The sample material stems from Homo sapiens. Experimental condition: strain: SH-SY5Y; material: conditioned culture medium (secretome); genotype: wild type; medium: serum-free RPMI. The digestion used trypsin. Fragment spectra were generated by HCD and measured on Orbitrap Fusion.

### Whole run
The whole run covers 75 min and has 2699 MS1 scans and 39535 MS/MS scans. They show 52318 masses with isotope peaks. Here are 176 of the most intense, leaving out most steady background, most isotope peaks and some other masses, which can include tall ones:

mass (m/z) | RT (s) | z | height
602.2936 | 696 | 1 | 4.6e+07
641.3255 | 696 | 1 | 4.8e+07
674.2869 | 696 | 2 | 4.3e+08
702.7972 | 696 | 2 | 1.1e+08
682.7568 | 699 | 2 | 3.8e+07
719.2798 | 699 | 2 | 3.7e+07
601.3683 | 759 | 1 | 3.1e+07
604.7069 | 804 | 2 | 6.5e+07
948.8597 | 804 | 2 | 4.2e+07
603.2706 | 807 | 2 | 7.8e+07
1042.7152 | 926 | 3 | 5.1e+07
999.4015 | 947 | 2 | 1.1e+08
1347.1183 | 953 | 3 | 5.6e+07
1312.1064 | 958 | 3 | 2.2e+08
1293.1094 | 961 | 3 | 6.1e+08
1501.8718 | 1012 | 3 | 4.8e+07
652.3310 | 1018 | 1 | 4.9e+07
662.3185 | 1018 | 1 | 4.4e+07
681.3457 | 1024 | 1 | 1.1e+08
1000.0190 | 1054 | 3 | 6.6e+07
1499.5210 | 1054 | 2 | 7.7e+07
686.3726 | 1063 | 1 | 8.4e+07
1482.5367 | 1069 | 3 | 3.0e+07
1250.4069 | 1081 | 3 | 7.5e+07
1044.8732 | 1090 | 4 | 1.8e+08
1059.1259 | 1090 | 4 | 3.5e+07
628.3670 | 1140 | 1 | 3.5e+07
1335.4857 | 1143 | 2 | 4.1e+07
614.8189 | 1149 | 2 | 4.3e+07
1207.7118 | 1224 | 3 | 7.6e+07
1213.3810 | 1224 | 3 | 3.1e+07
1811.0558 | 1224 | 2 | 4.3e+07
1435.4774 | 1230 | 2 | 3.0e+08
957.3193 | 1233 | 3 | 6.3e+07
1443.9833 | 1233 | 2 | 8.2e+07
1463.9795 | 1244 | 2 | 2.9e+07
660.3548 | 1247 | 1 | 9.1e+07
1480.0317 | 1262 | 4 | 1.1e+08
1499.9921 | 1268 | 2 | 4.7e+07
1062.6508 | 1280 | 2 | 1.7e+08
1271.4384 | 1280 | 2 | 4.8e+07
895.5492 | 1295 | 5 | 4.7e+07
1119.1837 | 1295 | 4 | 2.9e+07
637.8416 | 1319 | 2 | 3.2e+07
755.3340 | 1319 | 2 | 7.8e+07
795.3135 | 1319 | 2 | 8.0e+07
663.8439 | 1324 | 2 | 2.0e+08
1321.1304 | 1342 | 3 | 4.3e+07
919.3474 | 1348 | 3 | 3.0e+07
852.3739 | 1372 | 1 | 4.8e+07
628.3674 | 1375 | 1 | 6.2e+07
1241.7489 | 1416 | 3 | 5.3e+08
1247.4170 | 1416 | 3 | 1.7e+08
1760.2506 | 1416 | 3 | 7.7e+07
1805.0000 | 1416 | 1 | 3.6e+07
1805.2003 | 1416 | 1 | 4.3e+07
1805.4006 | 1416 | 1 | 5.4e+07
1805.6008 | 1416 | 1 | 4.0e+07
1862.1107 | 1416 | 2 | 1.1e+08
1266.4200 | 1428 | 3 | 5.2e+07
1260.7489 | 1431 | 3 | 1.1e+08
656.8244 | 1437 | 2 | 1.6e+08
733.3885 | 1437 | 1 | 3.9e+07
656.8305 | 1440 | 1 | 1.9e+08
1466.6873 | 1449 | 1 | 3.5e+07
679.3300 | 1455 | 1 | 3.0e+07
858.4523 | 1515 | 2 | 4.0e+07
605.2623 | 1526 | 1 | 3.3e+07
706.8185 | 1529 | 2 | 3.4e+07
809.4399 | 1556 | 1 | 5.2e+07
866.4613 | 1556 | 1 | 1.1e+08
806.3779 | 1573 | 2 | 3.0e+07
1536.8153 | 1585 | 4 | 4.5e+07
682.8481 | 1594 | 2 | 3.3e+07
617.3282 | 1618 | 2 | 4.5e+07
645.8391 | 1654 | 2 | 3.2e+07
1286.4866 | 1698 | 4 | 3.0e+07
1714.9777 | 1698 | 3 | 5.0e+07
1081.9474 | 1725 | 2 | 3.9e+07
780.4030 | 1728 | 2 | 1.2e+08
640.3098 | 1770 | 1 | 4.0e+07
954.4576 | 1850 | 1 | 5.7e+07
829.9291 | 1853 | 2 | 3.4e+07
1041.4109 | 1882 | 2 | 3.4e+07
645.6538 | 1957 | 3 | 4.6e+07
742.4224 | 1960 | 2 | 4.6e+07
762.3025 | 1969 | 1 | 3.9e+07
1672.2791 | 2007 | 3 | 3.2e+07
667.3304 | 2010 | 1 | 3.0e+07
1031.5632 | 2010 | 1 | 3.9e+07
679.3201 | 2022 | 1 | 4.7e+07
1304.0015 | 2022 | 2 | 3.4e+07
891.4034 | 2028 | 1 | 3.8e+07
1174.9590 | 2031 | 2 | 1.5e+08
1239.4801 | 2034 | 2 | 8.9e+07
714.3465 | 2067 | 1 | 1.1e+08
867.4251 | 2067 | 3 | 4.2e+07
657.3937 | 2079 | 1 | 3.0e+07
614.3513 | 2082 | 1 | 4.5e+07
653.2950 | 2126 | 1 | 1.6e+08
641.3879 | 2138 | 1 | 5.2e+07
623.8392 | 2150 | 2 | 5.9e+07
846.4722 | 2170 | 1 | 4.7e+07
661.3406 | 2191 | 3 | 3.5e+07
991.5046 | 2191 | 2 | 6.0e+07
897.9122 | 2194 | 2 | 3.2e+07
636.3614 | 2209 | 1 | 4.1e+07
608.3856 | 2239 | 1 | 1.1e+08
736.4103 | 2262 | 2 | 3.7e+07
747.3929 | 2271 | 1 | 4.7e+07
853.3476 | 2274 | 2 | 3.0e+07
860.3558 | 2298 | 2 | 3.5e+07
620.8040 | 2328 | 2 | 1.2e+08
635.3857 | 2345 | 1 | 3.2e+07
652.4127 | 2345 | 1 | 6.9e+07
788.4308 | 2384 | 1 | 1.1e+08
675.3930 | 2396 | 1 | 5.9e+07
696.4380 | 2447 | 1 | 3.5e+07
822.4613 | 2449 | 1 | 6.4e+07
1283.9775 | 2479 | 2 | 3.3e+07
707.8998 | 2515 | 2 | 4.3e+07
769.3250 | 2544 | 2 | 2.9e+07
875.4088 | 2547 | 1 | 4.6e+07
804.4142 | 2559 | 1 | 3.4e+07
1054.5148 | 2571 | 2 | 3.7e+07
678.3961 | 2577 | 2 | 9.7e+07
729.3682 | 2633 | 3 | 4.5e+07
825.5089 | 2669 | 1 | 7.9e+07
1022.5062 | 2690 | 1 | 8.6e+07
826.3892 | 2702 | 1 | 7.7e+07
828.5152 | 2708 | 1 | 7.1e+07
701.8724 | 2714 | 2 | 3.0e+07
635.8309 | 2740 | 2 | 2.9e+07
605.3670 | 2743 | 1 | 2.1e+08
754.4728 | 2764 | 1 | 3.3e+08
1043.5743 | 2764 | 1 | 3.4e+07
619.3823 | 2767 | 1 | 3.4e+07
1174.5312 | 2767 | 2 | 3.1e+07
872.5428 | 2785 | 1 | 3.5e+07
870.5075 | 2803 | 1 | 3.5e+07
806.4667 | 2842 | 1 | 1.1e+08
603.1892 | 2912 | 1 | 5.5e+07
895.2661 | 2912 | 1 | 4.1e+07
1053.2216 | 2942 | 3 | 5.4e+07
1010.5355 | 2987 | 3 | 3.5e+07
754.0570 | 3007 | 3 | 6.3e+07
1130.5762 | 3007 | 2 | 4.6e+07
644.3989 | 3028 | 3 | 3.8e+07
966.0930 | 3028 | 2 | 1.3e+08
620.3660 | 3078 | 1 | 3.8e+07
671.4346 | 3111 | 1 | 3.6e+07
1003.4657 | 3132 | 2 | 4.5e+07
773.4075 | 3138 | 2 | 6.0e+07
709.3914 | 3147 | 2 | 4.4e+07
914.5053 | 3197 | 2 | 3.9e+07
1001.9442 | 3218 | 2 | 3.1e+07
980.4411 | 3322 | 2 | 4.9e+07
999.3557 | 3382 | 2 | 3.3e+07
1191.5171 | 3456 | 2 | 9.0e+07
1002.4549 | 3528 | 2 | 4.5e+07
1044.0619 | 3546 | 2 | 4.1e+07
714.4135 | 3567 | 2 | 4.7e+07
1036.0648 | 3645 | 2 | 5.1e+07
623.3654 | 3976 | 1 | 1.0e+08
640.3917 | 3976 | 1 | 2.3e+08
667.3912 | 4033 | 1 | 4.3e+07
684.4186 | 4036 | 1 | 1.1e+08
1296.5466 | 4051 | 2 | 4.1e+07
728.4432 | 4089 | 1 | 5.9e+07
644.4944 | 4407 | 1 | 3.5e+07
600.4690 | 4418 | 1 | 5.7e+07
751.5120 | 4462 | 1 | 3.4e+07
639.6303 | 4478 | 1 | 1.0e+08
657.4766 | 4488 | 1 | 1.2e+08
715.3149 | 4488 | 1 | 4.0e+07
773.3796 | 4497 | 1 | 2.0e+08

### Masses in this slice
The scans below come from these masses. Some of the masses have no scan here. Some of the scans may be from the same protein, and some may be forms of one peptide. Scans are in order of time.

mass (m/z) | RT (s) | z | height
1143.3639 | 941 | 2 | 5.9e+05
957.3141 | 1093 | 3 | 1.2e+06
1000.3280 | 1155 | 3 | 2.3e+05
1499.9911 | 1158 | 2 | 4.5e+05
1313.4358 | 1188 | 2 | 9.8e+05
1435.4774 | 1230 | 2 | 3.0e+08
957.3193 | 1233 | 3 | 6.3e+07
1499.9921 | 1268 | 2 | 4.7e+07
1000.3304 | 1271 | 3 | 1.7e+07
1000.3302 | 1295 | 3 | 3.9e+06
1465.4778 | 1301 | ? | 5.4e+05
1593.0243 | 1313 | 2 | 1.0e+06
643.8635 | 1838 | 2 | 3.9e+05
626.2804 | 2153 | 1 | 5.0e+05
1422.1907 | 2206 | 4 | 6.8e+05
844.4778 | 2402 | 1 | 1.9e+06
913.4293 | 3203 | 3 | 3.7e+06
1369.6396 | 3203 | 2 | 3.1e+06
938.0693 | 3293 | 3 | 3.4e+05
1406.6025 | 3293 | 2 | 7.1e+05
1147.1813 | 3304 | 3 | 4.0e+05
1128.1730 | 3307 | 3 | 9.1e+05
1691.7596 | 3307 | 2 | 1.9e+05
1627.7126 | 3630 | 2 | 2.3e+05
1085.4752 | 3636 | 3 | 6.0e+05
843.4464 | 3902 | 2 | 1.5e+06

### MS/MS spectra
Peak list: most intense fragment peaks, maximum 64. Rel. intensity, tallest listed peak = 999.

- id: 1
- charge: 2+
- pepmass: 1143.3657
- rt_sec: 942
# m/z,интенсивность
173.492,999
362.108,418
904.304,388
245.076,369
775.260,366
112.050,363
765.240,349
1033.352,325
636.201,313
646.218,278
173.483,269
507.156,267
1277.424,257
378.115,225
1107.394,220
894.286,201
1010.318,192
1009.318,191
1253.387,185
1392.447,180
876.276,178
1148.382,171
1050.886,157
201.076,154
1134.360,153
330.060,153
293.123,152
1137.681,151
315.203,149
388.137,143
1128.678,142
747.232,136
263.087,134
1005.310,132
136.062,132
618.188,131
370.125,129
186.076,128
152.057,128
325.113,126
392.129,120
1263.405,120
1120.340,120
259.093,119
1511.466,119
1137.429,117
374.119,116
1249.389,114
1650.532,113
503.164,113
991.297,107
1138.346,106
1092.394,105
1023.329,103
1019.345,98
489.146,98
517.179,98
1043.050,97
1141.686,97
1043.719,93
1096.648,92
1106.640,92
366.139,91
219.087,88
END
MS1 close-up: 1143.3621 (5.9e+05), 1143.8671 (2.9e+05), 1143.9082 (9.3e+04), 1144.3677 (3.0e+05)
Explained peaks:
775.26  b6
765.24  y6
636.20  y5
646.22  b5
894.29  y7
1392.45  b11
876.28  y7-H2O
1134.36  b9
388.14  b3
747.23  y6-H2O
1005.31  y8-H2O
618.19  y5-H2O
370.13  b3-H2O
392.13  y3
1263.41  b10
259.09  b2
1511.47  y12
374.12  y3-H2O
1249.39  y10-H2O
1650.53  b13
503.16  y4-H2O
1023.33  y8
489.15  int. EDED
517.18  b4
What it could be:
1) EEEEEEDEDEEEEDEDEE 90%
2) EEEEEEDEDEEEEDEEDE 10%
The order of two neighbouring residues is in doubt.
Source protein: High mobility group protein B2 (HMGB2, P26583)

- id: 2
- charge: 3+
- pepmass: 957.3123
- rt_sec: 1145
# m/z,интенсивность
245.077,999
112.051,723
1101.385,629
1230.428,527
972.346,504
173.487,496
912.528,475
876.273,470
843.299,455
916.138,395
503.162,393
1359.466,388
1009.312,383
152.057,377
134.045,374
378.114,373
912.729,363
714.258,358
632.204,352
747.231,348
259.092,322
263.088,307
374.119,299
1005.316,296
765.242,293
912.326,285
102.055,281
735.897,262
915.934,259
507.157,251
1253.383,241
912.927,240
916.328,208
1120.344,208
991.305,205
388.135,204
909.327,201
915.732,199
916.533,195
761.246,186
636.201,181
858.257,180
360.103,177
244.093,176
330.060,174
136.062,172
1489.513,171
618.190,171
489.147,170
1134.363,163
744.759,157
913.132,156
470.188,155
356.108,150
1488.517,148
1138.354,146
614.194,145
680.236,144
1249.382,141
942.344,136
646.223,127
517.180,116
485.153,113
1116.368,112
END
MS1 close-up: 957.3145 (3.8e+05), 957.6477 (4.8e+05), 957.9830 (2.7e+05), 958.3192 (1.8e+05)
Explained peaks:
245.08  y2-H2O
1101.39  b9
1230.43  b10
972.35  b8
876.27  y7-H2O
843.30  b7
503.16  int. EDEE
1359.47  b11
1009.31  y8
134.05  y1
378.11  y3
714.26  b6
747.23  y6-H2O
259.09  int. EE
263.09  y2
374.12  int. EDE
765.24  y6
102.06  imm. E
507.16  y4
1253.38  y10
1120.34  y9-H2O
991.31  y8-H2O
388.14  int. EEE
636.20  y5
360.10  y3-H2O
244.09  b2
1489.51  b12 iso1
618.19  y5-H2O
489.15  y4-H2O
470.19  b4
356.11  int. EDE-H2O
1488.52  b12
1138.35  y9
517.18  int. EEEE
What it could be:
1) NEPEDEEEEEEEEDEDEEEEDED 99%
Source protein: High mobility group protein B2 (HMGB2, P26583)

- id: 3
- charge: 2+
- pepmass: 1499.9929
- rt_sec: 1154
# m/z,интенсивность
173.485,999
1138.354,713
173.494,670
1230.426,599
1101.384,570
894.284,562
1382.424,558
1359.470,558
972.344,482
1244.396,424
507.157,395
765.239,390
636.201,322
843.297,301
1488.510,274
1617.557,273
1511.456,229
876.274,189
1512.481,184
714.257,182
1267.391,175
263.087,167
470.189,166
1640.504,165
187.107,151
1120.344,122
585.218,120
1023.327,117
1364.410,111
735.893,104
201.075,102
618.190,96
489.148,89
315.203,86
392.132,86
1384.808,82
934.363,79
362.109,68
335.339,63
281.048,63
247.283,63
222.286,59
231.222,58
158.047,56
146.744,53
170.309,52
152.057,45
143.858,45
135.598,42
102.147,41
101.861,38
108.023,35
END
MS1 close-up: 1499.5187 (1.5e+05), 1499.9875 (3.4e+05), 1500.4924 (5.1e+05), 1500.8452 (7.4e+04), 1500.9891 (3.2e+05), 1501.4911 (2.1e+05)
Against scan 2, this peptide measures about 129.06 Da heavier. Recurring here: that scan's b4, b6, b7, b8, b9, b10, b11 and b12. Shifted by that mass: that scan's y4 to 636.20 (y5 here), y6 to 894.28 (y7 here), y8 to 1138.35 (y9 here), y9 to 1267.39 (y10 here), y10 to 1382.42 (y11 here).
Explained peaks:
1138.35  y9
1230.43  b10
1101.38  b9
894.28  y7
1382.42  y11
1359.47  b11
972.34  b8
507.16  y4
765.24  y6
636.20  y5
843.30  b7
1488.51  b12
1617.56  b13
1511.46  y12
876.27  y7-H2O
714.26  b6
1267.39  y10
263.09  y2
470.19  b4
1640.50  y13
1120.34  y9-H2O
585.22  b5
1023.33  y8
1364.41  y11-H2O
618.19  y5-H2O
489.15  y4-H2O
392.13  y3
What it could be:
1) NEPEDEEEEEEEEDEDEEEEDEDE 99%
Source protein: High mobility group protein B2 (HMGB2, P26583)

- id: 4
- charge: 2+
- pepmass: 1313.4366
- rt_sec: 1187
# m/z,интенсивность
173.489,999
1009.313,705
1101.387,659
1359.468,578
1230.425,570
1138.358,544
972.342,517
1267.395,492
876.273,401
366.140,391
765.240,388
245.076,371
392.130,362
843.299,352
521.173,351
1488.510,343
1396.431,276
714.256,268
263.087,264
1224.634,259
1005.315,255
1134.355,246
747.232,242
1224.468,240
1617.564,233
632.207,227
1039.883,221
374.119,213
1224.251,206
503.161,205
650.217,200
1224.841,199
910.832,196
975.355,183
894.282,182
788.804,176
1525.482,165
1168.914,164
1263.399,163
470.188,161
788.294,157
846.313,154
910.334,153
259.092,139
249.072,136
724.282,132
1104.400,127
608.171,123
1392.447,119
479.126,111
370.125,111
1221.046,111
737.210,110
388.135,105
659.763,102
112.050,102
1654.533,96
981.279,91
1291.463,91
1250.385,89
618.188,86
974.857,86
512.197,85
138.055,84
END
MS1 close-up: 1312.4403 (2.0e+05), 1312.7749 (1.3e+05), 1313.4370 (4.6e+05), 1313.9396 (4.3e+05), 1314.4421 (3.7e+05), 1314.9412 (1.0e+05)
Against scan 2, this peptide measures about 244.06 Da lighter. Recurring here: that scan's b6, b7, b8, b9, b10, b11, b12 and y2. Shifted by that mass: scan 2's y6 to 521.17 (y4 here), y8 to 765.24 (y6 here), y9 to 894.28 (y7 here), y10 to 1009.31 (y8 here).
Explained peaks:
1009.31  y8
1101.39  b9
1359.47  b11
1230.43  b10
1138.36  y9
972.34  b8
1267.40  y10
876.27  y7-H2O
765.24  y6
245.08  y2-H2O
392.13  y3
843.30  b7
521.17  y4
1488.51  b12
1396.43  y11
714.26  b6
263.09  y2
747.23  y6-H2O
1617.56  b13
632.21  y5-H2O
374.12  y3-H2O
503.16  y4-H2O
650.22  y5
894.28  y7
1525.48  y12
470.19  b4
259.09  int. EE
370.13  int. EEE-H2O
388.14  int. EEE
1654.53  y13
What it could be:
1) NEPEDEEEEEEEEDEDEEEED 99%
Source protein: High mobility group protein B2 (HMGB2, P26583)

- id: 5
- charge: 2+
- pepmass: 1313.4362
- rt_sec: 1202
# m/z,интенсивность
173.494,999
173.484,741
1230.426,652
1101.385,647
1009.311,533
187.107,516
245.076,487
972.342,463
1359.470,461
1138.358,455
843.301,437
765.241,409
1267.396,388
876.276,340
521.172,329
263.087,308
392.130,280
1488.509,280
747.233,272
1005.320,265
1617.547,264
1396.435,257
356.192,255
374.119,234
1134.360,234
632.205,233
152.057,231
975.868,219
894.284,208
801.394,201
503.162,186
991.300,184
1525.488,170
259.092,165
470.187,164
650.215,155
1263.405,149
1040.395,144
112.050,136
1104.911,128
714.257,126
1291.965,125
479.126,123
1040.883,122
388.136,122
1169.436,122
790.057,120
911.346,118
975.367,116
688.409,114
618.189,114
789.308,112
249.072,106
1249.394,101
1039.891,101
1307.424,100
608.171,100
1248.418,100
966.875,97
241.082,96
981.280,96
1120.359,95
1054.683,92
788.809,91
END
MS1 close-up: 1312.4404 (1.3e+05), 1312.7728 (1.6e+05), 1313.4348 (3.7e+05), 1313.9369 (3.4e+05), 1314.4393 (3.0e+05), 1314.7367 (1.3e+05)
Same precursor as scan 4 and at about the same time. The peaks in common include scan 4's y5, y6, y7, y8, y9, y10, y11 and y12.
Explained peaks:
1230.43  b10
1101.39  b9
1009.31  y8
245.08  y2-H2O
972.34  b8
1359.47  b11
1138.36  y9
843.30  b7
765.24  y6
1267.40  y10
876.28  y7-H2O
521.17  y4
263.09  y2
392.13  y3
1488.51  b12
747.23  y6-H2O
1617.55  b13
1396.44  y11
374.12  y3-H2O
632.21  y5-H2O
894.28  y7
503.16  y4-H2O
991.30  y8-H2O
1525.49  y12
259.09  int. EE
470.19  b4
650.22  y5
714.26  b6
388.14  int. EEE
1249.39  y10-H2O
241.08  int. EE-H2O
What it could be:
1) NEPEDEEEEEEEEDEDEEEED 99%
Source protein: High mobility group protein B2 (HMGB2, P26583)

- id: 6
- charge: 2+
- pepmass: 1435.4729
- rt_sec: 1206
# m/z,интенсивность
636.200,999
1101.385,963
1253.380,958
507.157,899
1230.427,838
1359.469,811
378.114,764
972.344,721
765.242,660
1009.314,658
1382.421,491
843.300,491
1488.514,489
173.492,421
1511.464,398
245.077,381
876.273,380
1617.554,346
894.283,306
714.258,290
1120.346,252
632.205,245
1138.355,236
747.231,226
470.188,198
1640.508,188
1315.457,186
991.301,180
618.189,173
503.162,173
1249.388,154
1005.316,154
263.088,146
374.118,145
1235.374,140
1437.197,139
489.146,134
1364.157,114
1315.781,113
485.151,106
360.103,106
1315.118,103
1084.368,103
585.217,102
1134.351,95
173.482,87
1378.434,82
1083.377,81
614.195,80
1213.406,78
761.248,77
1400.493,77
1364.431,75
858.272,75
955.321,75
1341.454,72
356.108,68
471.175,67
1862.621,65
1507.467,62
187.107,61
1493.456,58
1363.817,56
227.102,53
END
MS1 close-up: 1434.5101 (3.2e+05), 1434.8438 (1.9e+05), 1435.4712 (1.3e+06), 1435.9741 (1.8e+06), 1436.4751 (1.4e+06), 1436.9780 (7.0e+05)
Same neutral mass as scan 2, in a different charge state. Recurring here: scan 2's y2, y3, y4, y5, y6, y8, y9 and y10.
Explained peaks:
636.20  y5
1101.39  b9
1253.38  y10
507.16  y4
1230.43  b10
1359.47  b11
378.11  y3
972.34  b8
765.24  y6
1009.31  y8
1382.42  y11
843.30  b7
1488.51  b12
1511.46  y12
245.08  y2-H2O
876.27  y7-H2O
1617.55  b13
894.28  y7
714.26  b6
1120.35  y9-H2O
1138.36  y9
747.23  y6-H2O
470.19  b4
1640.51  y13
991.30  y8-H2O
618.19  y5-H2O
503.16  int. EDEE
263.09  y2
374.12  int. EDE
1235.37  y10-H2O
489.15  y4-H2O
360.10  y3-H2O
1084.37  b9-NH3
585.22  b5
1083.38  b9-H2O
1213.41  b10-NH3
955.32  b8-NH3
1341.45  b11-H2O
356.11  int. EDE-H2O
471.18  int. EPED
1493.46  y12-H2O
227.10  int. EP
What it could be:
1) NEPEDEEEEEEEEDEDEEEEDED 99%
Source protein: High mobility group protein B2 (HMGB2, P26583)

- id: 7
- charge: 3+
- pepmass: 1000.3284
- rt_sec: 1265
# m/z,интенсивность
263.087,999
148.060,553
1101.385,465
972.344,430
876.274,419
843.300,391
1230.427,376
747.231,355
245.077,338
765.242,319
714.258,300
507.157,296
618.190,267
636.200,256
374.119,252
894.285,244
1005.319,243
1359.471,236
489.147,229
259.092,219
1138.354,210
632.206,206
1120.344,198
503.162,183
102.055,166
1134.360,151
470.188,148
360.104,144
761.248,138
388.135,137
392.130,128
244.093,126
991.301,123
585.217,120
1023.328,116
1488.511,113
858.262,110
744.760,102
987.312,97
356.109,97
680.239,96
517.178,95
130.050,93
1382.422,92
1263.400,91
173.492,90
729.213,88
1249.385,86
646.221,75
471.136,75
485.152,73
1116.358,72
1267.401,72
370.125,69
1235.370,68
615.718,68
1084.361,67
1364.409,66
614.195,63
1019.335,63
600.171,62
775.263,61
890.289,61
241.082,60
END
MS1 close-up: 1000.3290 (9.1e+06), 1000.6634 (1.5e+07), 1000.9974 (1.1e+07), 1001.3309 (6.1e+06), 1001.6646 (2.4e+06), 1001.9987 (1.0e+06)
The same neutral mass as scan 3, at another charge, but 2 min later. The peaks in common include scan 3's y4, y5, y6, y7, y8, y9, y10 and y11.
Explained peaks:
263.09  y2
148.06  y1
1101.39  b9
972.34  b8
876.27  y7-H2O
843.30  b7
1230.43  b10
747.23  y6-H2O
245.08  y2-H2O
765.24  y6
714.26  b6
507.16  y4
618.19  y5-H2O
636.20  y5
374.12  y3-H2O
894.29  y7
1005.32  y8-H2O
1359.47  b11
489.15  y4-H2O
259.09  int. EE
1138.35  y9
1120.34  y9-H2O
503.16  int. EDEE
102.06  imm. E
470.19  b4
360.10  int. DED
388.14  int. EEE
392.13  y3
244.09  b2
585.22  b5
1023.33  y8
1488.51  b12
517.18  int. EEEE
130.05  y1-H2O
1382.42  y11
1249.39  y10-H2O
1267.40  y10
370.13  int. EEE-H2O
1084.36  b9-NH3
1364.41  y11-H2O
241.08  int. EE-H2O
What it could be:
1) NEPEDEEEEEEEEDEDEEEEDEDE 99%
Source protein: High mobility group protein B2 (HMGB2, P26583)

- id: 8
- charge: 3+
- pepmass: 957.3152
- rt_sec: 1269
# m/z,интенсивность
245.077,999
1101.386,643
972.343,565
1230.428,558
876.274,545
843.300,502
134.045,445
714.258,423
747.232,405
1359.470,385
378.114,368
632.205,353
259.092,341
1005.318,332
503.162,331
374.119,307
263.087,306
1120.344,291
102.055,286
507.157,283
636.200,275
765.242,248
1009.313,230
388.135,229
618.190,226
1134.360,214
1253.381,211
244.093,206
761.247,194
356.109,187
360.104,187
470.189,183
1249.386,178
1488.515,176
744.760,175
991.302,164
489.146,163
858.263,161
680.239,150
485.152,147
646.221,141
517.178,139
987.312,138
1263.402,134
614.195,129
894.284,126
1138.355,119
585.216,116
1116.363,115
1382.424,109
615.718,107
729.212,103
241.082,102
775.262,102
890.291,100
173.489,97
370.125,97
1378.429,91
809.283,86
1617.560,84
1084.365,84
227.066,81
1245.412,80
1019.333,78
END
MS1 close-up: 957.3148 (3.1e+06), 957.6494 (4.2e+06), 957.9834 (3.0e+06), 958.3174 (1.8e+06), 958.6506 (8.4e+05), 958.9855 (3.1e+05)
Same neutral mass as scan 6, in a different charge state. Recurring here: that scan's y4, y5, y6, y7, y8, y9, y10 and y11.
Explained peaks:
245.08  y2-H2O
1101.39  b9
972.34  b8
1230.43  b10
876.27  y7-H2O
843.30  b7
134.05  y1
714.26  b6
747.23  y6-H2O
1359.47  b11
378.11  y3
259.09  int. EE
503.16  int. EDEE
374.12  int. EDE
263.09  y2
1120.34  y9-H2O
102.06  imm. E
507.16  y4
636.20  y5
765.24  y6
1009.31  y8
388.14  int. EEE
618.19  y5-H2O
1253.38  y10
244.09  b2
356.11  int. EDE-H2O
360.10  y3-H2O
470.19  b4
1488.52  b12
991.30  y8-H2O
489.15  y4-H2O
517.18  int. EEEE
894.28  y7
1138.36  y9
585.22  b5
1382.42  y11
241.08  int. EE-H2O
370.13  int. EEE-H2O
1617.56  b13
1084.37  b9-NH3
227.07  b2-NH3
What it could be:
1) NEPEDEEEEEEEEDEDEEEEDED 99%
Source protein: High mobility group protein B2 (HMGB2, P26583)

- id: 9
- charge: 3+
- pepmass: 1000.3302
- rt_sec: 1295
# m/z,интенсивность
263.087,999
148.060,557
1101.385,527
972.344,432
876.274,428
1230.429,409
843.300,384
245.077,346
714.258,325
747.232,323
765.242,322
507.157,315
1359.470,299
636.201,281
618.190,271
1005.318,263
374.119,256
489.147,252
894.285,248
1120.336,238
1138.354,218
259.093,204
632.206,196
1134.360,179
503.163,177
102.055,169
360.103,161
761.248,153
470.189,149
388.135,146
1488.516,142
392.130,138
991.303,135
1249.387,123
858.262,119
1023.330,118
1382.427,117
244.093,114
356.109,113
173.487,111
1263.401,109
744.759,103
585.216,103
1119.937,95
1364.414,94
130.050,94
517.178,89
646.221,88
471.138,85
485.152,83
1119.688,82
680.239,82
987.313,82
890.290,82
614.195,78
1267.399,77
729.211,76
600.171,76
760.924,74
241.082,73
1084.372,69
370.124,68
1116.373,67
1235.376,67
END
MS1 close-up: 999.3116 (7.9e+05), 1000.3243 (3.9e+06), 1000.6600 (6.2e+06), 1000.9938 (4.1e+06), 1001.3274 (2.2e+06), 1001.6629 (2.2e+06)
The same neutral mass as scan 3, in a different charge state, but 2 min later. The peaks in common include scan 3's y4, y5, y6, y7, y8, y9, y10 and y11.
Explained peaks:
263.09  y2
148.06  y1
1101.39  b9
972.34  b8
876.27  y7-H2O
1230.43  b10
843.30  b7
245.08  y2-H2O
714.26  b6
747.23  y6-H2O
765.24  y6
507.16  y4
1359.47  b11
636.20  y5
618.19  y5-H2O
1005.32  y8-H2O
374.12  y3-H2O
489.15  y4-H2O
894.29  y7
1120.34  y9-H2O
1138.35  y9
259.09  int. EE
503.16  int. EDEE
102.06  imm. E
360.10  int. DED
470.19  b4
388.14  int. EEE
1488.52  b12
392.13  y3
1249.39  y10-H2O
1023.33  y8
1382.43  y11
244.09  b2
585.22  b5
1364.41  y11-H2O
130.05  y1-H2O
517.18  int. EEEE
1267.40  y10
241.08  int. EE-H2O
370.12  int. EEE-H2O
What it could be:
1) NEPEDEEEEEEEEDEDEEEEDEDE 99%
Source protein: High mobility group protein B2 (HMGB2, P26583)

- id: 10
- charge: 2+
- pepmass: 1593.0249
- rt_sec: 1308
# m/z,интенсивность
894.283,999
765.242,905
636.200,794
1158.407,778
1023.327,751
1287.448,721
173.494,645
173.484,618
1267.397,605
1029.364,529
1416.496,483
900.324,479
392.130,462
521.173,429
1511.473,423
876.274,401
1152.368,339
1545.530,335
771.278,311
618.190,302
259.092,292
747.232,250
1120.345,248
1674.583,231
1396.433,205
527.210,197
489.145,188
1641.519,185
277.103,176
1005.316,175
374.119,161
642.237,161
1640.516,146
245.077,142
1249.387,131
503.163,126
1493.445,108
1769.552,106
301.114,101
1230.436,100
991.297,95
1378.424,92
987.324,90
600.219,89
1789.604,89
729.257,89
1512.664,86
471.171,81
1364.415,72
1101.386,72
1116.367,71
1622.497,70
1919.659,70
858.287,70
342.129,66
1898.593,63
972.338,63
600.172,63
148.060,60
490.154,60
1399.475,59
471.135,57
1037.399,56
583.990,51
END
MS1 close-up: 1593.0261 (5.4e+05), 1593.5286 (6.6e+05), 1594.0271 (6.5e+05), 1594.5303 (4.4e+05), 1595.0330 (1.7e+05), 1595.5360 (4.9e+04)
Explained peaks:
894.28  y7
765.24  y6
636.20  y5
1158.41  b9
1023.33  y8
1287.45  b10
1267.40  y10
1029.36  b8
1416.50  b11
900.32  b7
392.13  y3
521.17  y4
1511.47  y12
876.27  y7-H2O
1152.37  y9
1545.53  b12
771.28  b6
618.19  y5-H2O
259.09  y2-H2O
747.23  y6-H2O
1674.58  b13
1396.43  y11
527.21  b4
489.15  int. EDED
1641.52  y13 iso1
277.10  y2
1005.32  y8-H2O
374.12  y3-H2O
642.24  b5
1640.52  y13
245.08  int. ED
1249.39  y10-H2O
503.16  y4-H2O
1493.45  y12-H2O
1769.55  y14
301.11  b2
1378.42  y11-H2O
600.22  int. PEDEE
1789.60  b14
729.26  int. PEDEEE
471.17  int. PEDE
1622.50  y13-H2O
342.13  int. PED
1898.59  y15
148.06  y1
1399.48  b11-NH3
What it could be:
1) NE[+57.0215]PEDEEEEEEEEDEDEEEEDEDEE 35%
2) NEPE[+57.0215]DEEEEEEEEDEDEEEEDEDEE 10%
Positional isomers that this scan does not fully resolve.
Source protein: High mobility group protein B2 (HMGB2, P26583), if the peptide is right

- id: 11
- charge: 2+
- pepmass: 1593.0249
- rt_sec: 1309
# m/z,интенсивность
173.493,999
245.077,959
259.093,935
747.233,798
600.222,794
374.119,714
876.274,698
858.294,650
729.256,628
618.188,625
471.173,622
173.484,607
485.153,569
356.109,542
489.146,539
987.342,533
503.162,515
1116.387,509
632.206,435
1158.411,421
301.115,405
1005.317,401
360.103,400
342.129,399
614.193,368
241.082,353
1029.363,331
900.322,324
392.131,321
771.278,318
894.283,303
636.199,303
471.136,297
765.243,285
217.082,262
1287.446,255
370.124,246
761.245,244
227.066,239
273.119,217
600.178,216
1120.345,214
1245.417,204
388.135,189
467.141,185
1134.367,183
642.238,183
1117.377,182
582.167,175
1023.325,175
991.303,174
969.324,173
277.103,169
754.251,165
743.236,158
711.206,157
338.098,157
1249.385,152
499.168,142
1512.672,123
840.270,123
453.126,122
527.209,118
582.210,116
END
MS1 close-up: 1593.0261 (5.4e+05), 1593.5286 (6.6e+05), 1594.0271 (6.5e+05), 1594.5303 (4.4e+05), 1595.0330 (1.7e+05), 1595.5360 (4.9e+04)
Relative to scan 3, the neutral mass is about 186.06 Da heavier. Shifted by that mass: that scan's b5 to 771.28 (b6 here), b6 to 900.32 (b7 here), b7 to 1029.36 (b8 here), b8 to 1158.41 (b9 here), b9 to 1287.45 (b10 here).
Explained peaks:
259.09  y2-H2O
747.23  y6-H2O
374.12  y3-H2O
876.27  y7-H2O
729.26  int. PEDEEE
618.19  y5-H2O
471.17  int. EPED
489.15  int. EDED
503.16  y4-H2O
1158.41  b9
301.12  b2
1005.32  y8-H2O
360.10  int. DED
342.13  int. PED
1029.36  b8
900.32  b7
392.13  y3
771.28  b6
894.28  y7
636.20  y5
765.24  y6
1287.45  b10
370.12  int. EEE-H2O
273.12  a2
388.14  int. EEE
1134.37  y9-H2O
642.24  b5
1023.33  y8
277.10  y2
754.25  b6-NH3
1249.39  y10-H2O
527.21  b4
What it could be:
1) [+57.0215]-NEPEDEEEEEEEEDEDEEEEDEDEE 50%
2) NE[+57.0215]PEDEEEEEEEEDEDEEEEDEDEE 15%
Positional isomers that this scan does not fully resolve.
Source protein: High mobility group protein B2 (HMGB2, P26583), if the peptide is right

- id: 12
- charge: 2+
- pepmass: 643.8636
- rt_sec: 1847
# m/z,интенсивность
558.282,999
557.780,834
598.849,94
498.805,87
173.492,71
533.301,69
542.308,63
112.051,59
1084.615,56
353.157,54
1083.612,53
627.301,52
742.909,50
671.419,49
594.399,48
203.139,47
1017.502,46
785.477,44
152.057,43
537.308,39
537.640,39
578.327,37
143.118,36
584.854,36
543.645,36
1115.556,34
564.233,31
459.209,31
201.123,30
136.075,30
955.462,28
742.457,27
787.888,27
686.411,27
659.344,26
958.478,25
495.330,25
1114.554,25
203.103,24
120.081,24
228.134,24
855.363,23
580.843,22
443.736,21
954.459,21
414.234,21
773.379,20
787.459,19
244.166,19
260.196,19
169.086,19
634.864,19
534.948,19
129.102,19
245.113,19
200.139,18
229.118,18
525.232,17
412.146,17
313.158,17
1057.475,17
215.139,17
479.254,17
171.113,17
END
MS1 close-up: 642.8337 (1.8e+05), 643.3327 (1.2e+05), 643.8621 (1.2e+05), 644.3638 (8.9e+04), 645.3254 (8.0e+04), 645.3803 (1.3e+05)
Explained peaks:
1084.62  y10
785.48  y7
686.41  y6
203.10  b2
244.17  y2
634.86  p-H2O++
129.10  y1-H2O
What it could be:
1) TTAEVVVTEIPK 35%
Source protein: 60 kDa heat shock protein, mitochondrial (HSPD1, P10809), if the peptide is right

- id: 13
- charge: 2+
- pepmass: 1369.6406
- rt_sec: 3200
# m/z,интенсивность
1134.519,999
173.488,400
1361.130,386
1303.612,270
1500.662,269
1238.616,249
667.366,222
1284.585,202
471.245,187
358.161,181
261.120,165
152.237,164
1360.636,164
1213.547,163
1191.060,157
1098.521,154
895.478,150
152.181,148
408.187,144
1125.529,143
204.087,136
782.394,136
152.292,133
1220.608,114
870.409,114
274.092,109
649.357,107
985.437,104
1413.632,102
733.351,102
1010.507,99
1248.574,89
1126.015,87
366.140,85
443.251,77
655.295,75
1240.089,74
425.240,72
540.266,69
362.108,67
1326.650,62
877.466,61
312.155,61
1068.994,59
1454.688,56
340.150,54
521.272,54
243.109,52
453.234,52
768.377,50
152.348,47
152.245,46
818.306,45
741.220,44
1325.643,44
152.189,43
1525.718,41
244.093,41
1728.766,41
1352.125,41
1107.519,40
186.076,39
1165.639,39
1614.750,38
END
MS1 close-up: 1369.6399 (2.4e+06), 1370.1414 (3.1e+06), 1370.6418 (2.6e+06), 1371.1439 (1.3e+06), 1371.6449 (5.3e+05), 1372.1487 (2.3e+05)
Explained peaks:
1134.52  y20++
1361.13  p-NH3++
1303.61  b23++
1500.66  y13
1238.62  b11
667.37  b6
1284.59  y11
471.25  b4
358.16  b3
261.12  y2
1360.64  p-H2O++
1213.55  y10
1191.06  y21++
1098.52  y9
895.48  b8
408.19  y3
1125.53  b10
782.39  b7
1220.61  b11-H2O
870.41  y7
649.36  b6-H2O
985.44  y8
1413.63  y12
733.35  y6
1010.51  b9
1248.57  y22++
1126.02  y20-NH3++
443.25  a4
655.30  int. PVDLDD
425.24  int. DLPV
540.27  int. PVDLD
1326.65  b12 iso1
877.47  b8-H2O
312.16  int. PVD
1454.69  b13
340.15  b3-H2O
521.27  y4
243.11  y2-H2O
453.23  b4-H2O
1325.64  b12
1525.72  b14
244.09  y2-NH3
1728.77  y15
1107.52  b10-H2O
What it could be:
1) ELDLPVDLDDISEADLDHPDLFQN 99%
Source protein: Secretogranin-2 (SCG2, P13521)

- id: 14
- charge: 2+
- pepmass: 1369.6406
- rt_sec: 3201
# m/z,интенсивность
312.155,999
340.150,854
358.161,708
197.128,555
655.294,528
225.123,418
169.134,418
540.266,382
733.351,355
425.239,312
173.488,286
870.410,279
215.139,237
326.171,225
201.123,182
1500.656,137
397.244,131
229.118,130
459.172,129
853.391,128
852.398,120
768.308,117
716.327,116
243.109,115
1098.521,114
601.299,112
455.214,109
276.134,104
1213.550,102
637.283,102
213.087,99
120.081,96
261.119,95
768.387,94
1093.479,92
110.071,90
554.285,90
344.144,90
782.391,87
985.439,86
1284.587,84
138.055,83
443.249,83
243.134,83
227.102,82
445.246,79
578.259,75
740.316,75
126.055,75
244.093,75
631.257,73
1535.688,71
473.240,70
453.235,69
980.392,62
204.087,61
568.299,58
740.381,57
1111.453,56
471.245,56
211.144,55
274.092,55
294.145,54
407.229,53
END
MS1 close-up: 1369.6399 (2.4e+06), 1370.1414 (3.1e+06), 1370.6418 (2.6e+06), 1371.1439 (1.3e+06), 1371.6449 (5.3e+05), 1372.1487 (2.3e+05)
The same precursor as scan 13 and at about the same time. Recurring here: scan 13's y2, y6, y7, y8, y9, y10, y11 and y13.
Explained peaks:
312.16  int. PVD
340.15  b3-H2O
358.16  b3
197.13  int. PV
655.29  int. PVDLDD
225.12  b2-H2O
169.13  int. PV-CO
540.27  int. PVDLD
733.35  y6
425.24  int. DLPV
870.41  y7
215.14  a2
326.17  int. DLP
201.12  int. IS
1500.66  y13
229.12  int. LD
459.17  int. DLDD
853.39  y7-NH3
852.40  y7-H2O
716.33  y6-NH3
243.11  y2-H2O
1098.52  y9
601.30  int. PDLFQ
276.13  int. FQ
1213.55  y10
213.09  int. PD
120.08  imm. F
261.12  y2
110.07  imm. H
344.14  int. DLD
782.39  b7
985.44  y8
1284.59  y11
443.25  a4
243.13  b2
244.09  y2-NH3
473.24  int. PDLF
453.24  b4-H2O
568.30  b5
471.25  b4
211.14  int. LP
What it could be:
1) ELDLPVDLDDISEADLDHPDLFQN 99%
Source protein: Secretogranin-2 (SCG2, P13521)

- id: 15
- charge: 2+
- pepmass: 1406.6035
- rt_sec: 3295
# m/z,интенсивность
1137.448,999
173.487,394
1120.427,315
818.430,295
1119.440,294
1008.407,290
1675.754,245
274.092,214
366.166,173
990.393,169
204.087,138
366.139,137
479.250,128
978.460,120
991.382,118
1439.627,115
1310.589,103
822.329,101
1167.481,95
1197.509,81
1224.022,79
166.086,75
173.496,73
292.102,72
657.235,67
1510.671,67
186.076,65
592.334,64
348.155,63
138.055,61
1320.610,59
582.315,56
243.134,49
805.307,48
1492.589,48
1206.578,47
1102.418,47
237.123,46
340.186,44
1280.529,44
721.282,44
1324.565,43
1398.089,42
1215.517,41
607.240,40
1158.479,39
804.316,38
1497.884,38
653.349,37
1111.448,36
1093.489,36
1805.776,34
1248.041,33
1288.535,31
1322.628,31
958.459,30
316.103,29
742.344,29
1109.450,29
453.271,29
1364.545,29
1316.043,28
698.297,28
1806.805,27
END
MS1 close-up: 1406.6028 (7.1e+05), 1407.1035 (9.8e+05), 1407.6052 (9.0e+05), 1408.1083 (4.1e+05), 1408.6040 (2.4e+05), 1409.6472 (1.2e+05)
Explained peaks:
1137.45  b10
1120.43  b10-NH3
818.43  y7
1119.44  b10-H2O
1008.41  b9
1675.75  y14
366.17  y3
990.39  b9-H2O
479.25  y4
978.46  y8
991.38  b9-NH3
822.33  b8
166.09  y1
592.33  y5
348.16  y3-H2O
1320.61  y11
582.32  int. PELIE
243.13  int. EL
805.31  b8-NH3
1492.59  b13
1206.58  y10
237.12  y2
340.19  int. PEL
721.28  b7
1398.09  p-NH3++
607.24  b6
804.32  b8-H2O
653.35  int. PELIEA
1093.49  y9
1109.45  a10
453.27  int. PELI
698.30  int. PEENLD
What it could be:
1) GFTDADNTWEPEENLDC[+57.0215]PELIEAF 99%
Source protein: Chromobox protein homolog 3 (CBX3, Q13185)

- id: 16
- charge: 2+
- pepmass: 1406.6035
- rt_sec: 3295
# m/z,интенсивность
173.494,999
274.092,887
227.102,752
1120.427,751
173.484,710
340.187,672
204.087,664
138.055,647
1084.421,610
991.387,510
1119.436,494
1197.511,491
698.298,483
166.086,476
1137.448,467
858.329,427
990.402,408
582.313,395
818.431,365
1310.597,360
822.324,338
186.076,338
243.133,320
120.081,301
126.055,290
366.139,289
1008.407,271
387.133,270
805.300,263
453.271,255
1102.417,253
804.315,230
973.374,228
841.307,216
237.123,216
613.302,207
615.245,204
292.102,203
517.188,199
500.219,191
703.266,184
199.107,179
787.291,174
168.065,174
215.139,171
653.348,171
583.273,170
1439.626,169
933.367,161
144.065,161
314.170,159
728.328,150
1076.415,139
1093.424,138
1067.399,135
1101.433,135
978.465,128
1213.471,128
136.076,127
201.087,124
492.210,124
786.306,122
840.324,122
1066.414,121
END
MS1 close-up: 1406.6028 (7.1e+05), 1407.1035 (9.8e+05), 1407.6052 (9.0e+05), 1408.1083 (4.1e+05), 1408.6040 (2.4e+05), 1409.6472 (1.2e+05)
Same precursor as scan 15 and at about the same time. The peaks in common include scan 15's b8, b9, b10, y1, y2, y7 and y8.
Explained peaks:
1120.43  b10-NH3
340.19  int. PEL
991.39  b9-NH3
1119.44  b10-H2O
698.30  int. PEENLD
166.09  y1
1137.45  b10
990.40  b9-H2O
582.31  int. PELIE
818.43  y7
822.32  b8
120.08  imm. F
1008.41  b9
387.13  int. C[+57.0215]PE
805.30  b8-NH3
453.27  int. PELI
804.32  b8-H2O
237.12  y2
500.22  int. C[+57.0215]PEL
703.27  b7-H2O
653.35  int. PELIEA
583.27  int. PEENL
314.17  int. IEA
978.47  y8
492.21  b5
What it could be:
1) GFTDADNTWEPEENLDC[+57.0215]PELIEAF 90%
Source protein: Chromobox protein homolog 3 (CBX3, Q13185)

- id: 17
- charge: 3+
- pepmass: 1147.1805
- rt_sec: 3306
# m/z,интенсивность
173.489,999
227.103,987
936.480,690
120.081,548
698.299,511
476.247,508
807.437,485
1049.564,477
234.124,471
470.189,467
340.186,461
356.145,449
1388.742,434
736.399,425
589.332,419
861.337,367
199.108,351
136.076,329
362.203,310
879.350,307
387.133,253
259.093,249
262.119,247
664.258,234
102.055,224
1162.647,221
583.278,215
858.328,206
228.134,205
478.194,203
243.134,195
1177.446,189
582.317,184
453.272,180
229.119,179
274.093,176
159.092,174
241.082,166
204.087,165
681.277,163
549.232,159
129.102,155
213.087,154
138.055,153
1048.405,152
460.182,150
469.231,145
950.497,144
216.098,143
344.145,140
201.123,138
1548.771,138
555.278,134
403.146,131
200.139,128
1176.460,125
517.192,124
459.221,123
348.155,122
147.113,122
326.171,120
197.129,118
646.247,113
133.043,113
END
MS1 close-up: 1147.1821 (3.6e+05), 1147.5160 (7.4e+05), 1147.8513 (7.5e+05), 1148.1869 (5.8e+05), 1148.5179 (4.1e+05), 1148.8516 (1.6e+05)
Explained peaks:
227.10  int. EP
936.48  y8
120.08  imm. F
698.30  int. PEENLD
476.25  y4
807.44  y7
1049.56  y9
234.12  a2
470.19  int. PEEN
340.19  int. PEL
356.15  int. EPE
1388.74  y12
736.40  y6
589.33  y5
861.34  b8-H2O
199.11  int. EP-CO
362.20  y3
879.35  b8
387.13  int. C[+57.0215]PE
259.09  int. EE
262.12  b2
664.26  b6
102.06  imm. E
1162.65  y10
228.13  int. NL
478.19  b4
243.13  int. EL
1177.45  b10-NH3
582.32  int. PELIE
453.27  int. PELI
229.12  int. LD
159.09  imm. W
241.08  int. EE-H2O
549.23  b5
129.10  y1-H2O
1048.41  b9-NH3
460.18  b4-H2O
216.10  int. NT
201.12  int. LD-CO
1548.77  y13
403.15  int. TDAD
200.14  int. NL-CO
1176.46  b10-H2O
459.22  y4-NH3
348.16  int. EAF
147.11  y1
646.25  b6-H2O
133.04  imm. C(cam)
What it could be:
1) [+57.0215]-GFTDADNTWEPEENLDC[+57.0215]PELIEAFLNSQK 65%
Source protein: Chromobox protein homolog 3 (CBX3, Q13185), if the peptide is right

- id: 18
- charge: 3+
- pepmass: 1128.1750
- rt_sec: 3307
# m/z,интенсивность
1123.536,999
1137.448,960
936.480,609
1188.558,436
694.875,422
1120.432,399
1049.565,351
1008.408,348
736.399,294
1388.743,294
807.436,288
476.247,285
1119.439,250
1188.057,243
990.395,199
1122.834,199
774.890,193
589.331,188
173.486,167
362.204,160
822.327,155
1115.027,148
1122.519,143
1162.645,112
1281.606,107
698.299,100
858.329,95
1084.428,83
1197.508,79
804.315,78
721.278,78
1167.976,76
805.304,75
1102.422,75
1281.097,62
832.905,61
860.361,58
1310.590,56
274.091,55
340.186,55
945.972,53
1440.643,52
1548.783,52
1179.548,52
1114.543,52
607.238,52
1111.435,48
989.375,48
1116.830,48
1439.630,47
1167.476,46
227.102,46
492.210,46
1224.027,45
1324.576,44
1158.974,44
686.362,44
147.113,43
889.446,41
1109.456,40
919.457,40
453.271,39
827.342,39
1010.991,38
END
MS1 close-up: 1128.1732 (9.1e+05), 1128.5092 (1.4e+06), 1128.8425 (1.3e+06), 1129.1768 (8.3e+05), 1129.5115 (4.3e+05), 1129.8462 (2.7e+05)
Against scan 15, the neutral mass is about 570.31 Da heavier. Shared peaks include scan 15's b6, b7, b8, b9 and b10. Moved by the same mass: scan 15's y1 to 736.40 (y6 here), y2 to 807.44 (y7 here), y3 to 936.48 (y8 here), y4 to 1049.57 (y9 here), y5 to 1162.65 (y10 here).
Explained peaks:
1123.54  y19++
1137.45  b10
936.48  y8
1188.56  y20++ iso1
694.88  y12++
1120.43  b10-NH3
1049.57  y9
1008.41  b9
736.40  y6
1388.74  y12
807.44  y7
476.25  y4
1119.44  b10-H2O
1188.06  y20++
990.40  b9-H2O
774.89  y13++
589.33  y5
362.20  y3
822.33  b8
1115.03  y19-NH3++
1162.65  y10
1281.61  y21++ iso1
698.30  int. PEENLD
804.32  b8-H2O
721.28  b7
805.30  b8-NH3
1281.10  y21++
340.19  int. PEL
945.97  y16++
1548.78  y13
1179.55  y20-NH3++
607.24  b6
227.10  int. EP
492.21  b5
686.36  y12-NH3++
147.11  y1
1109.46  a10
919.46  y8-NH3
453.27  int. PELI
What it could be:
1) GFTDADNTWEPEENLDC[+57.0215]PELIEAFLNSQK 99%
Source protein: Chromobox protein homolog 3 (CBX3, Q13185)

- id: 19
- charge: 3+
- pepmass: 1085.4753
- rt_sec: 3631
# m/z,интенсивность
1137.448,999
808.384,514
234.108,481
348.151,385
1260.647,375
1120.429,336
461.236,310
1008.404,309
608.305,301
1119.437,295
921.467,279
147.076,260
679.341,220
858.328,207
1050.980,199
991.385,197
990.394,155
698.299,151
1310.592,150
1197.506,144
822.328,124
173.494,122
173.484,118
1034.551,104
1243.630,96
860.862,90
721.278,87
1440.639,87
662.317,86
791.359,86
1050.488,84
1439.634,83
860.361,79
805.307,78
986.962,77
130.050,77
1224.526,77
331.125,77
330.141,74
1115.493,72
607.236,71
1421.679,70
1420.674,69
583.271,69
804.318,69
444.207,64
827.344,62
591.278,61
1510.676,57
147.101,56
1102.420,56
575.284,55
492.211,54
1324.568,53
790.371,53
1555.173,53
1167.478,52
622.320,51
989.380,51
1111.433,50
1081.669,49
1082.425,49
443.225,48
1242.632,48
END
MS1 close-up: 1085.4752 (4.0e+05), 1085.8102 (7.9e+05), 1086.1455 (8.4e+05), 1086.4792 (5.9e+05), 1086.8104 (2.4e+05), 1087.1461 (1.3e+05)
Relative to scan 18, this peptide measures about 128.10 Da lighter. The peaks in common include scan 18's b5, b6, b7, b8, b9 and b10. Shifted by that mass: that scan's y3 to 234.11 (y2 here), y4 to 348.15 (y3 here), y5 to 461.24 (y4 here), y6 to 608.31 (y5 here), y7 to 679.34 (y6 here).
Explained peaks:
1137.45  b10
808.38  y7
234.11  y2
348.15  y3
1260.65  y11
1120.43  b10-NH3
461.24  y4
1008.40  b9
608.31  y5
1119.44  b10-H2O
921.47  y8
147.08  y1
679.34  y6
991.39  b9-NH3
990.39  b9-H2O
698.30  int. PEENLD
822.33  b8
1034.55  y9
1243.63  y11-NH3
721.28  b7
662.32  y6-NH3
791.36  y7-NH3
805.31  b8-NH3
130.05  y1-NH3
331.13  y3-NH3
330.14  y3-H2O
607.24  b6
1421.68  y12 iso1
1420.67  y12
583.27  int. PEENL
804.32  b8-H2O
444.21  y4-NH3
591.28  y5-NH3
492.21  b5
790.37  y7-H2O
443.23  y4-H2O
1242.63  y11-H2O
What it could be:
1) GFTDADNTWEPEENLDC[+57.0215]PELIEAFLNSQ 99%
Source protein: Chromobox protein homolog 3 (CBX3, Q13185)

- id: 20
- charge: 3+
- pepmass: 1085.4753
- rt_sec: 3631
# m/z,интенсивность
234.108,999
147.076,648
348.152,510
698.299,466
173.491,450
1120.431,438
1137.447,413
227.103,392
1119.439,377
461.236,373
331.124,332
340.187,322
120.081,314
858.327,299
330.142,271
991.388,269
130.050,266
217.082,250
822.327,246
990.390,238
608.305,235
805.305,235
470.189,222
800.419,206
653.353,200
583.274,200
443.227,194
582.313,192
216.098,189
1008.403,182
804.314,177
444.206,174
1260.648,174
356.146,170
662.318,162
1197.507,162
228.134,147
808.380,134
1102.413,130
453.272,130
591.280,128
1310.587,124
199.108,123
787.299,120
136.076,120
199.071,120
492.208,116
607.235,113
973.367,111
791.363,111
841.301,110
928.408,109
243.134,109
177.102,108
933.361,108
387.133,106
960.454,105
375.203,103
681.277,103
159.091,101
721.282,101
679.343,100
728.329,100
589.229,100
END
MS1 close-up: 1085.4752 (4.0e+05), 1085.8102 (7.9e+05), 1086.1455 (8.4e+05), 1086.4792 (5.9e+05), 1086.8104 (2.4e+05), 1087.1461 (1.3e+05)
Same precursor as scan 19 and at about the same time. The peaks in common include that scan's y1, y2, y3, y4, y5, y6, y7 and y11.
Explained peaks:
234.11  y2
147.08  y1
348.15  y3
698.30  int. PEENLD
1120.43  b10-NH3
1137.45  b10
227.10  int. EP
1119.44  b10-H2O
461.24  y4
331.12  y3-NH3
340.19  int. PEL
120.08  imm. F
330.14  y3-H2O
991.39  b9-NH3
130.05  y1-NH3
217.08  y2-NH3
822.33  b8
990.39  b9-H2O
608.31  y5
805.31  b8-NH3
470.19  int. PEEN
653.35  int. PELIEA
583.27  int. PEENL
443.23  y4-H2O
582.31  int. PELIE
216.10  y2-H2O
1008.40  b9
804.31  b8-H2O
444.21  y4-NH3
1260.65  y11
356.15  int. EPE
662.32  y6-NH3
228.13  int. NL
808.38  y7
453.27  int. PELI
591.28  y5-NH3
199.11  int. EP-CO
492.21  b5
607.24  b6
791.36  y7-NH3
243.13  int. EL
177.10  a2
387.13  int. C[+57.0215]PE
375.20  int. FLN
159.09  imm. W
721.28  b7
679.34  y6
589.23  b6-H2O
What it could be:
1) GFTDADNTWEPEENLDC[+57.0215]PELIEAFLNSQ 99%
Source protein: Chromobox protein homolog 3 (CBX3, Q13185)

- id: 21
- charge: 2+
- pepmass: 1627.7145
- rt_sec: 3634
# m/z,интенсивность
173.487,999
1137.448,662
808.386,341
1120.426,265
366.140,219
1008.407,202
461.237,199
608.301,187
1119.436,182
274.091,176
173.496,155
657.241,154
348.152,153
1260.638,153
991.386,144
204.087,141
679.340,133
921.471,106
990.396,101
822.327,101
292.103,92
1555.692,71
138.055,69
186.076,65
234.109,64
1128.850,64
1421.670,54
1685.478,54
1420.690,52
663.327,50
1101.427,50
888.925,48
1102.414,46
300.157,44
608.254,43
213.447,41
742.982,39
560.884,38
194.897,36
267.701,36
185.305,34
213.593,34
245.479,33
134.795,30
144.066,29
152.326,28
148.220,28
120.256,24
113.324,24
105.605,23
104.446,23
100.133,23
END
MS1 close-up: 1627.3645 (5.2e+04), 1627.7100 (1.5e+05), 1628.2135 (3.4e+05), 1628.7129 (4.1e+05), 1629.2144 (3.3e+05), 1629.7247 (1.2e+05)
Same neutral mass as scan 19, in a different charge state and at about the same time. The peaks in common include scan 19's y3, y4, y5, y6, y7, y8, y11 and y12.
Explained peaks:
1137.45  b10
808.39  y7
1120.43  b10-NH3
1008.41  b9
461.24  y4
608.30  y5
1119.44  b10-H2O
348.15  y3
1260.64  y11
991.39  b9-NH3
679.34  y6
921.47  y8
990.40  b9-H2O
822.33  b8
234.11  y2
1420.69  y12
What it could be:
1) GFTDADNTWEPEENLDC[+57.0215]PELIEAFLNSQ 90%
Source protein: Chromobox protein homolog 3 (CBX3, Q13185)

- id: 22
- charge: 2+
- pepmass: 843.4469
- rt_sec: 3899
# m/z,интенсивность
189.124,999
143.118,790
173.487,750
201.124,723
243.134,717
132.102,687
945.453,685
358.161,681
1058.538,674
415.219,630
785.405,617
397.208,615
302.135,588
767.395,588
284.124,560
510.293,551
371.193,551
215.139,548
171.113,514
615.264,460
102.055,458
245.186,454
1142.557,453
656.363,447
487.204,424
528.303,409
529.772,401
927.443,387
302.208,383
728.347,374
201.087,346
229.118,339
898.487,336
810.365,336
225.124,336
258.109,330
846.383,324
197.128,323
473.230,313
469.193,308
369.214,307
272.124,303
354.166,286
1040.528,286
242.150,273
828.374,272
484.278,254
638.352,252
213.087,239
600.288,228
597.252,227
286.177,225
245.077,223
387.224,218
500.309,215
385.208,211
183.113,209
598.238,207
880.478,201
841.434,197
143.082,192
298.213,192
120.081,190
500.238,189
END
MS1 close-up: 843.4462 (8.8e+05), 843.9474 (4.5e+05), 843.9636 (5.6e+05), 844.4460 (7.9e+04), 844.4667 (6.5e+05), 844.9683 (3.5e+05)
Explained peaks:
189.12  y2
132.10  y1
358.16  int. LED
415.22  b4
785.41  b7
397.21  b4-H2O
302.14  b3
767.40  b7-H2O
284.12  b3-H2O
510.29  b5-H2O
371.19  int. LQE
171.11  y2-H2O
102.06  a1
1142.56  b10
656.36  b6
487.20  int. ELED
528.30  b5
302.21  y3
898.49  b8
484.28  int. LLQE
638.35  b6-H2O
213.09  b2-H2O
286.18  int. TAL
387.22  a4
500.31  a5
880.48  b8-H2O
298.21  int. ALL
500.24  int. QELE
What it could be:
1) ETALLQELEDLELGI 99%
Source protein: Eukaryotic translation initiation factor 2A (EIF2A, Q9BY44)

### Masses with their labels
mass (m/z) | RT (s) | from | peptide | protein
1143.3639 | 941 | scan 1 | EEEEEEDEDEEEEDEDEE | HMGB2
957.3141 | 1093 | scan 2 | NEPEDEEEEEEEEDEDEEEEDED | HMGB2
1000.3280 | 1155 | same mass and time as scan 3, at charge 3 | NEPEDEEEEEEEEDEDEEEEDEDE | HMGB2
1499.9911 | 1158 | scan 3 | NEPEDEEEEEEEEDEDEEEEDEDE | HMGB2
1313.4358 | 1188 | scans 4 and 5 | NEPEDEEEEEEEEDEDEEEED | HMGB2
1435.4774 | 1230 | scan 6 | NEPEDEEEEEEEEDEDEEEEDED | HMGB2
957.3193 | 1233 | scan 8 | NEPEDEEEEEEEEDEDEEEEDED | HMGB2
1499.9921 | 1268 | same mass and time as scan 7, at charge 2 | NEPEDEEEEEEEEDEDEEEEDEDE | HMGB2
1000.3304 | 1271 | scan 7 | NEPEDEEEEEEEEDEDEEEEDEDE | HMGB2
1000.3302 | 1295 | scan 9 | NEPEDEEEEEEEEDEDEEEEDEDE | HMGB2
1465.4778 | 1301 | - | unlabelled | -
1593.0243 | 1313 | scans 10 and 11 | [+57.0215]-NEPEDEEEEEEEEDEDEEEEDEDEE (uncertain) | HMGB2, if the peptide is right
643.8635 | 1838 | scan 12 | TTAEVVVTEIPK (only a guess) | HSPD1, if the peptide is right
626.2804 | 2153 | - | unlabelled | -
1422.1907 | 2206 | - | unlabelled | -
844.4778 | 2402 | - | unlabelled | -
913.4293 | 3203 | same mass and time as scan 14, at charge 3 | ELDLPVDLDDISEADLDHPDLFQN | SCG2
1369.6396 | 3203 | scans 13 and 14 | ELDLPVDLDDISEADLDHPDLFQN | SCG2
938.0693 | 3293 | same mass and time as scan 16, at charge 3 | GFTDADNTWEPEENLDC[+57.0215]PELIEAF | CBX3
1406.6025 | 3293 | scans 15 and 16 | GFTDADNTWEPEENLDC[+57.0215]PELIEAF | CBX3
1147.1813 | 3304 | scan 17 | [+57.0215]-GFTDADNTWEPEENLDC[+57.0215]PELIEAFLNSQK (uncertain) | CBX3, if the peptide is right
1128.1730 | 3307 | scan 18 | GFTDADNTWEPEENLDC[+57.0215]PELIEAFLNSQK | CBX3
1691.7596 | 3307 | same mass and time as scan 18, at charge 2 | GFTDADNTWEPEENLDC[+57.0215]PELIEAFLNSQK | CBX3
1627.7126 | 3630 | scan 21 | GFTDADNTWEPEENLDC[+57.0215]PELIEAFLNSQ | CBX3
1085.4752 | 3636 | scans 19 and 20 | GFTDADNTWEPEENLDC[+57.0215]PELIEAFLNSQ | CBX3
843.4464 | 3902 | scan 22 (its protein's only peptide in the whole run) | ETALLQELEDLELGI | EIF2A (rests on one peptide)

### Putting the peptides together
- Scans 1, 2, 3, 4, 5, 6, 7, 8 and 9: 4 peptides of High mobility group protein B2 (HMGB2, P26583). These scans cover residues 185-209 of its 209 residues. Scans 10 and 11 may belong here too.
- Scans 15, 16, 18, 19, 20 and 21: 3 peptides of Chromobox protein homolog 3 (CBX3, Q13185). These scans cover residues 53-81 of its 183 residues. Scan 17 may belong here too.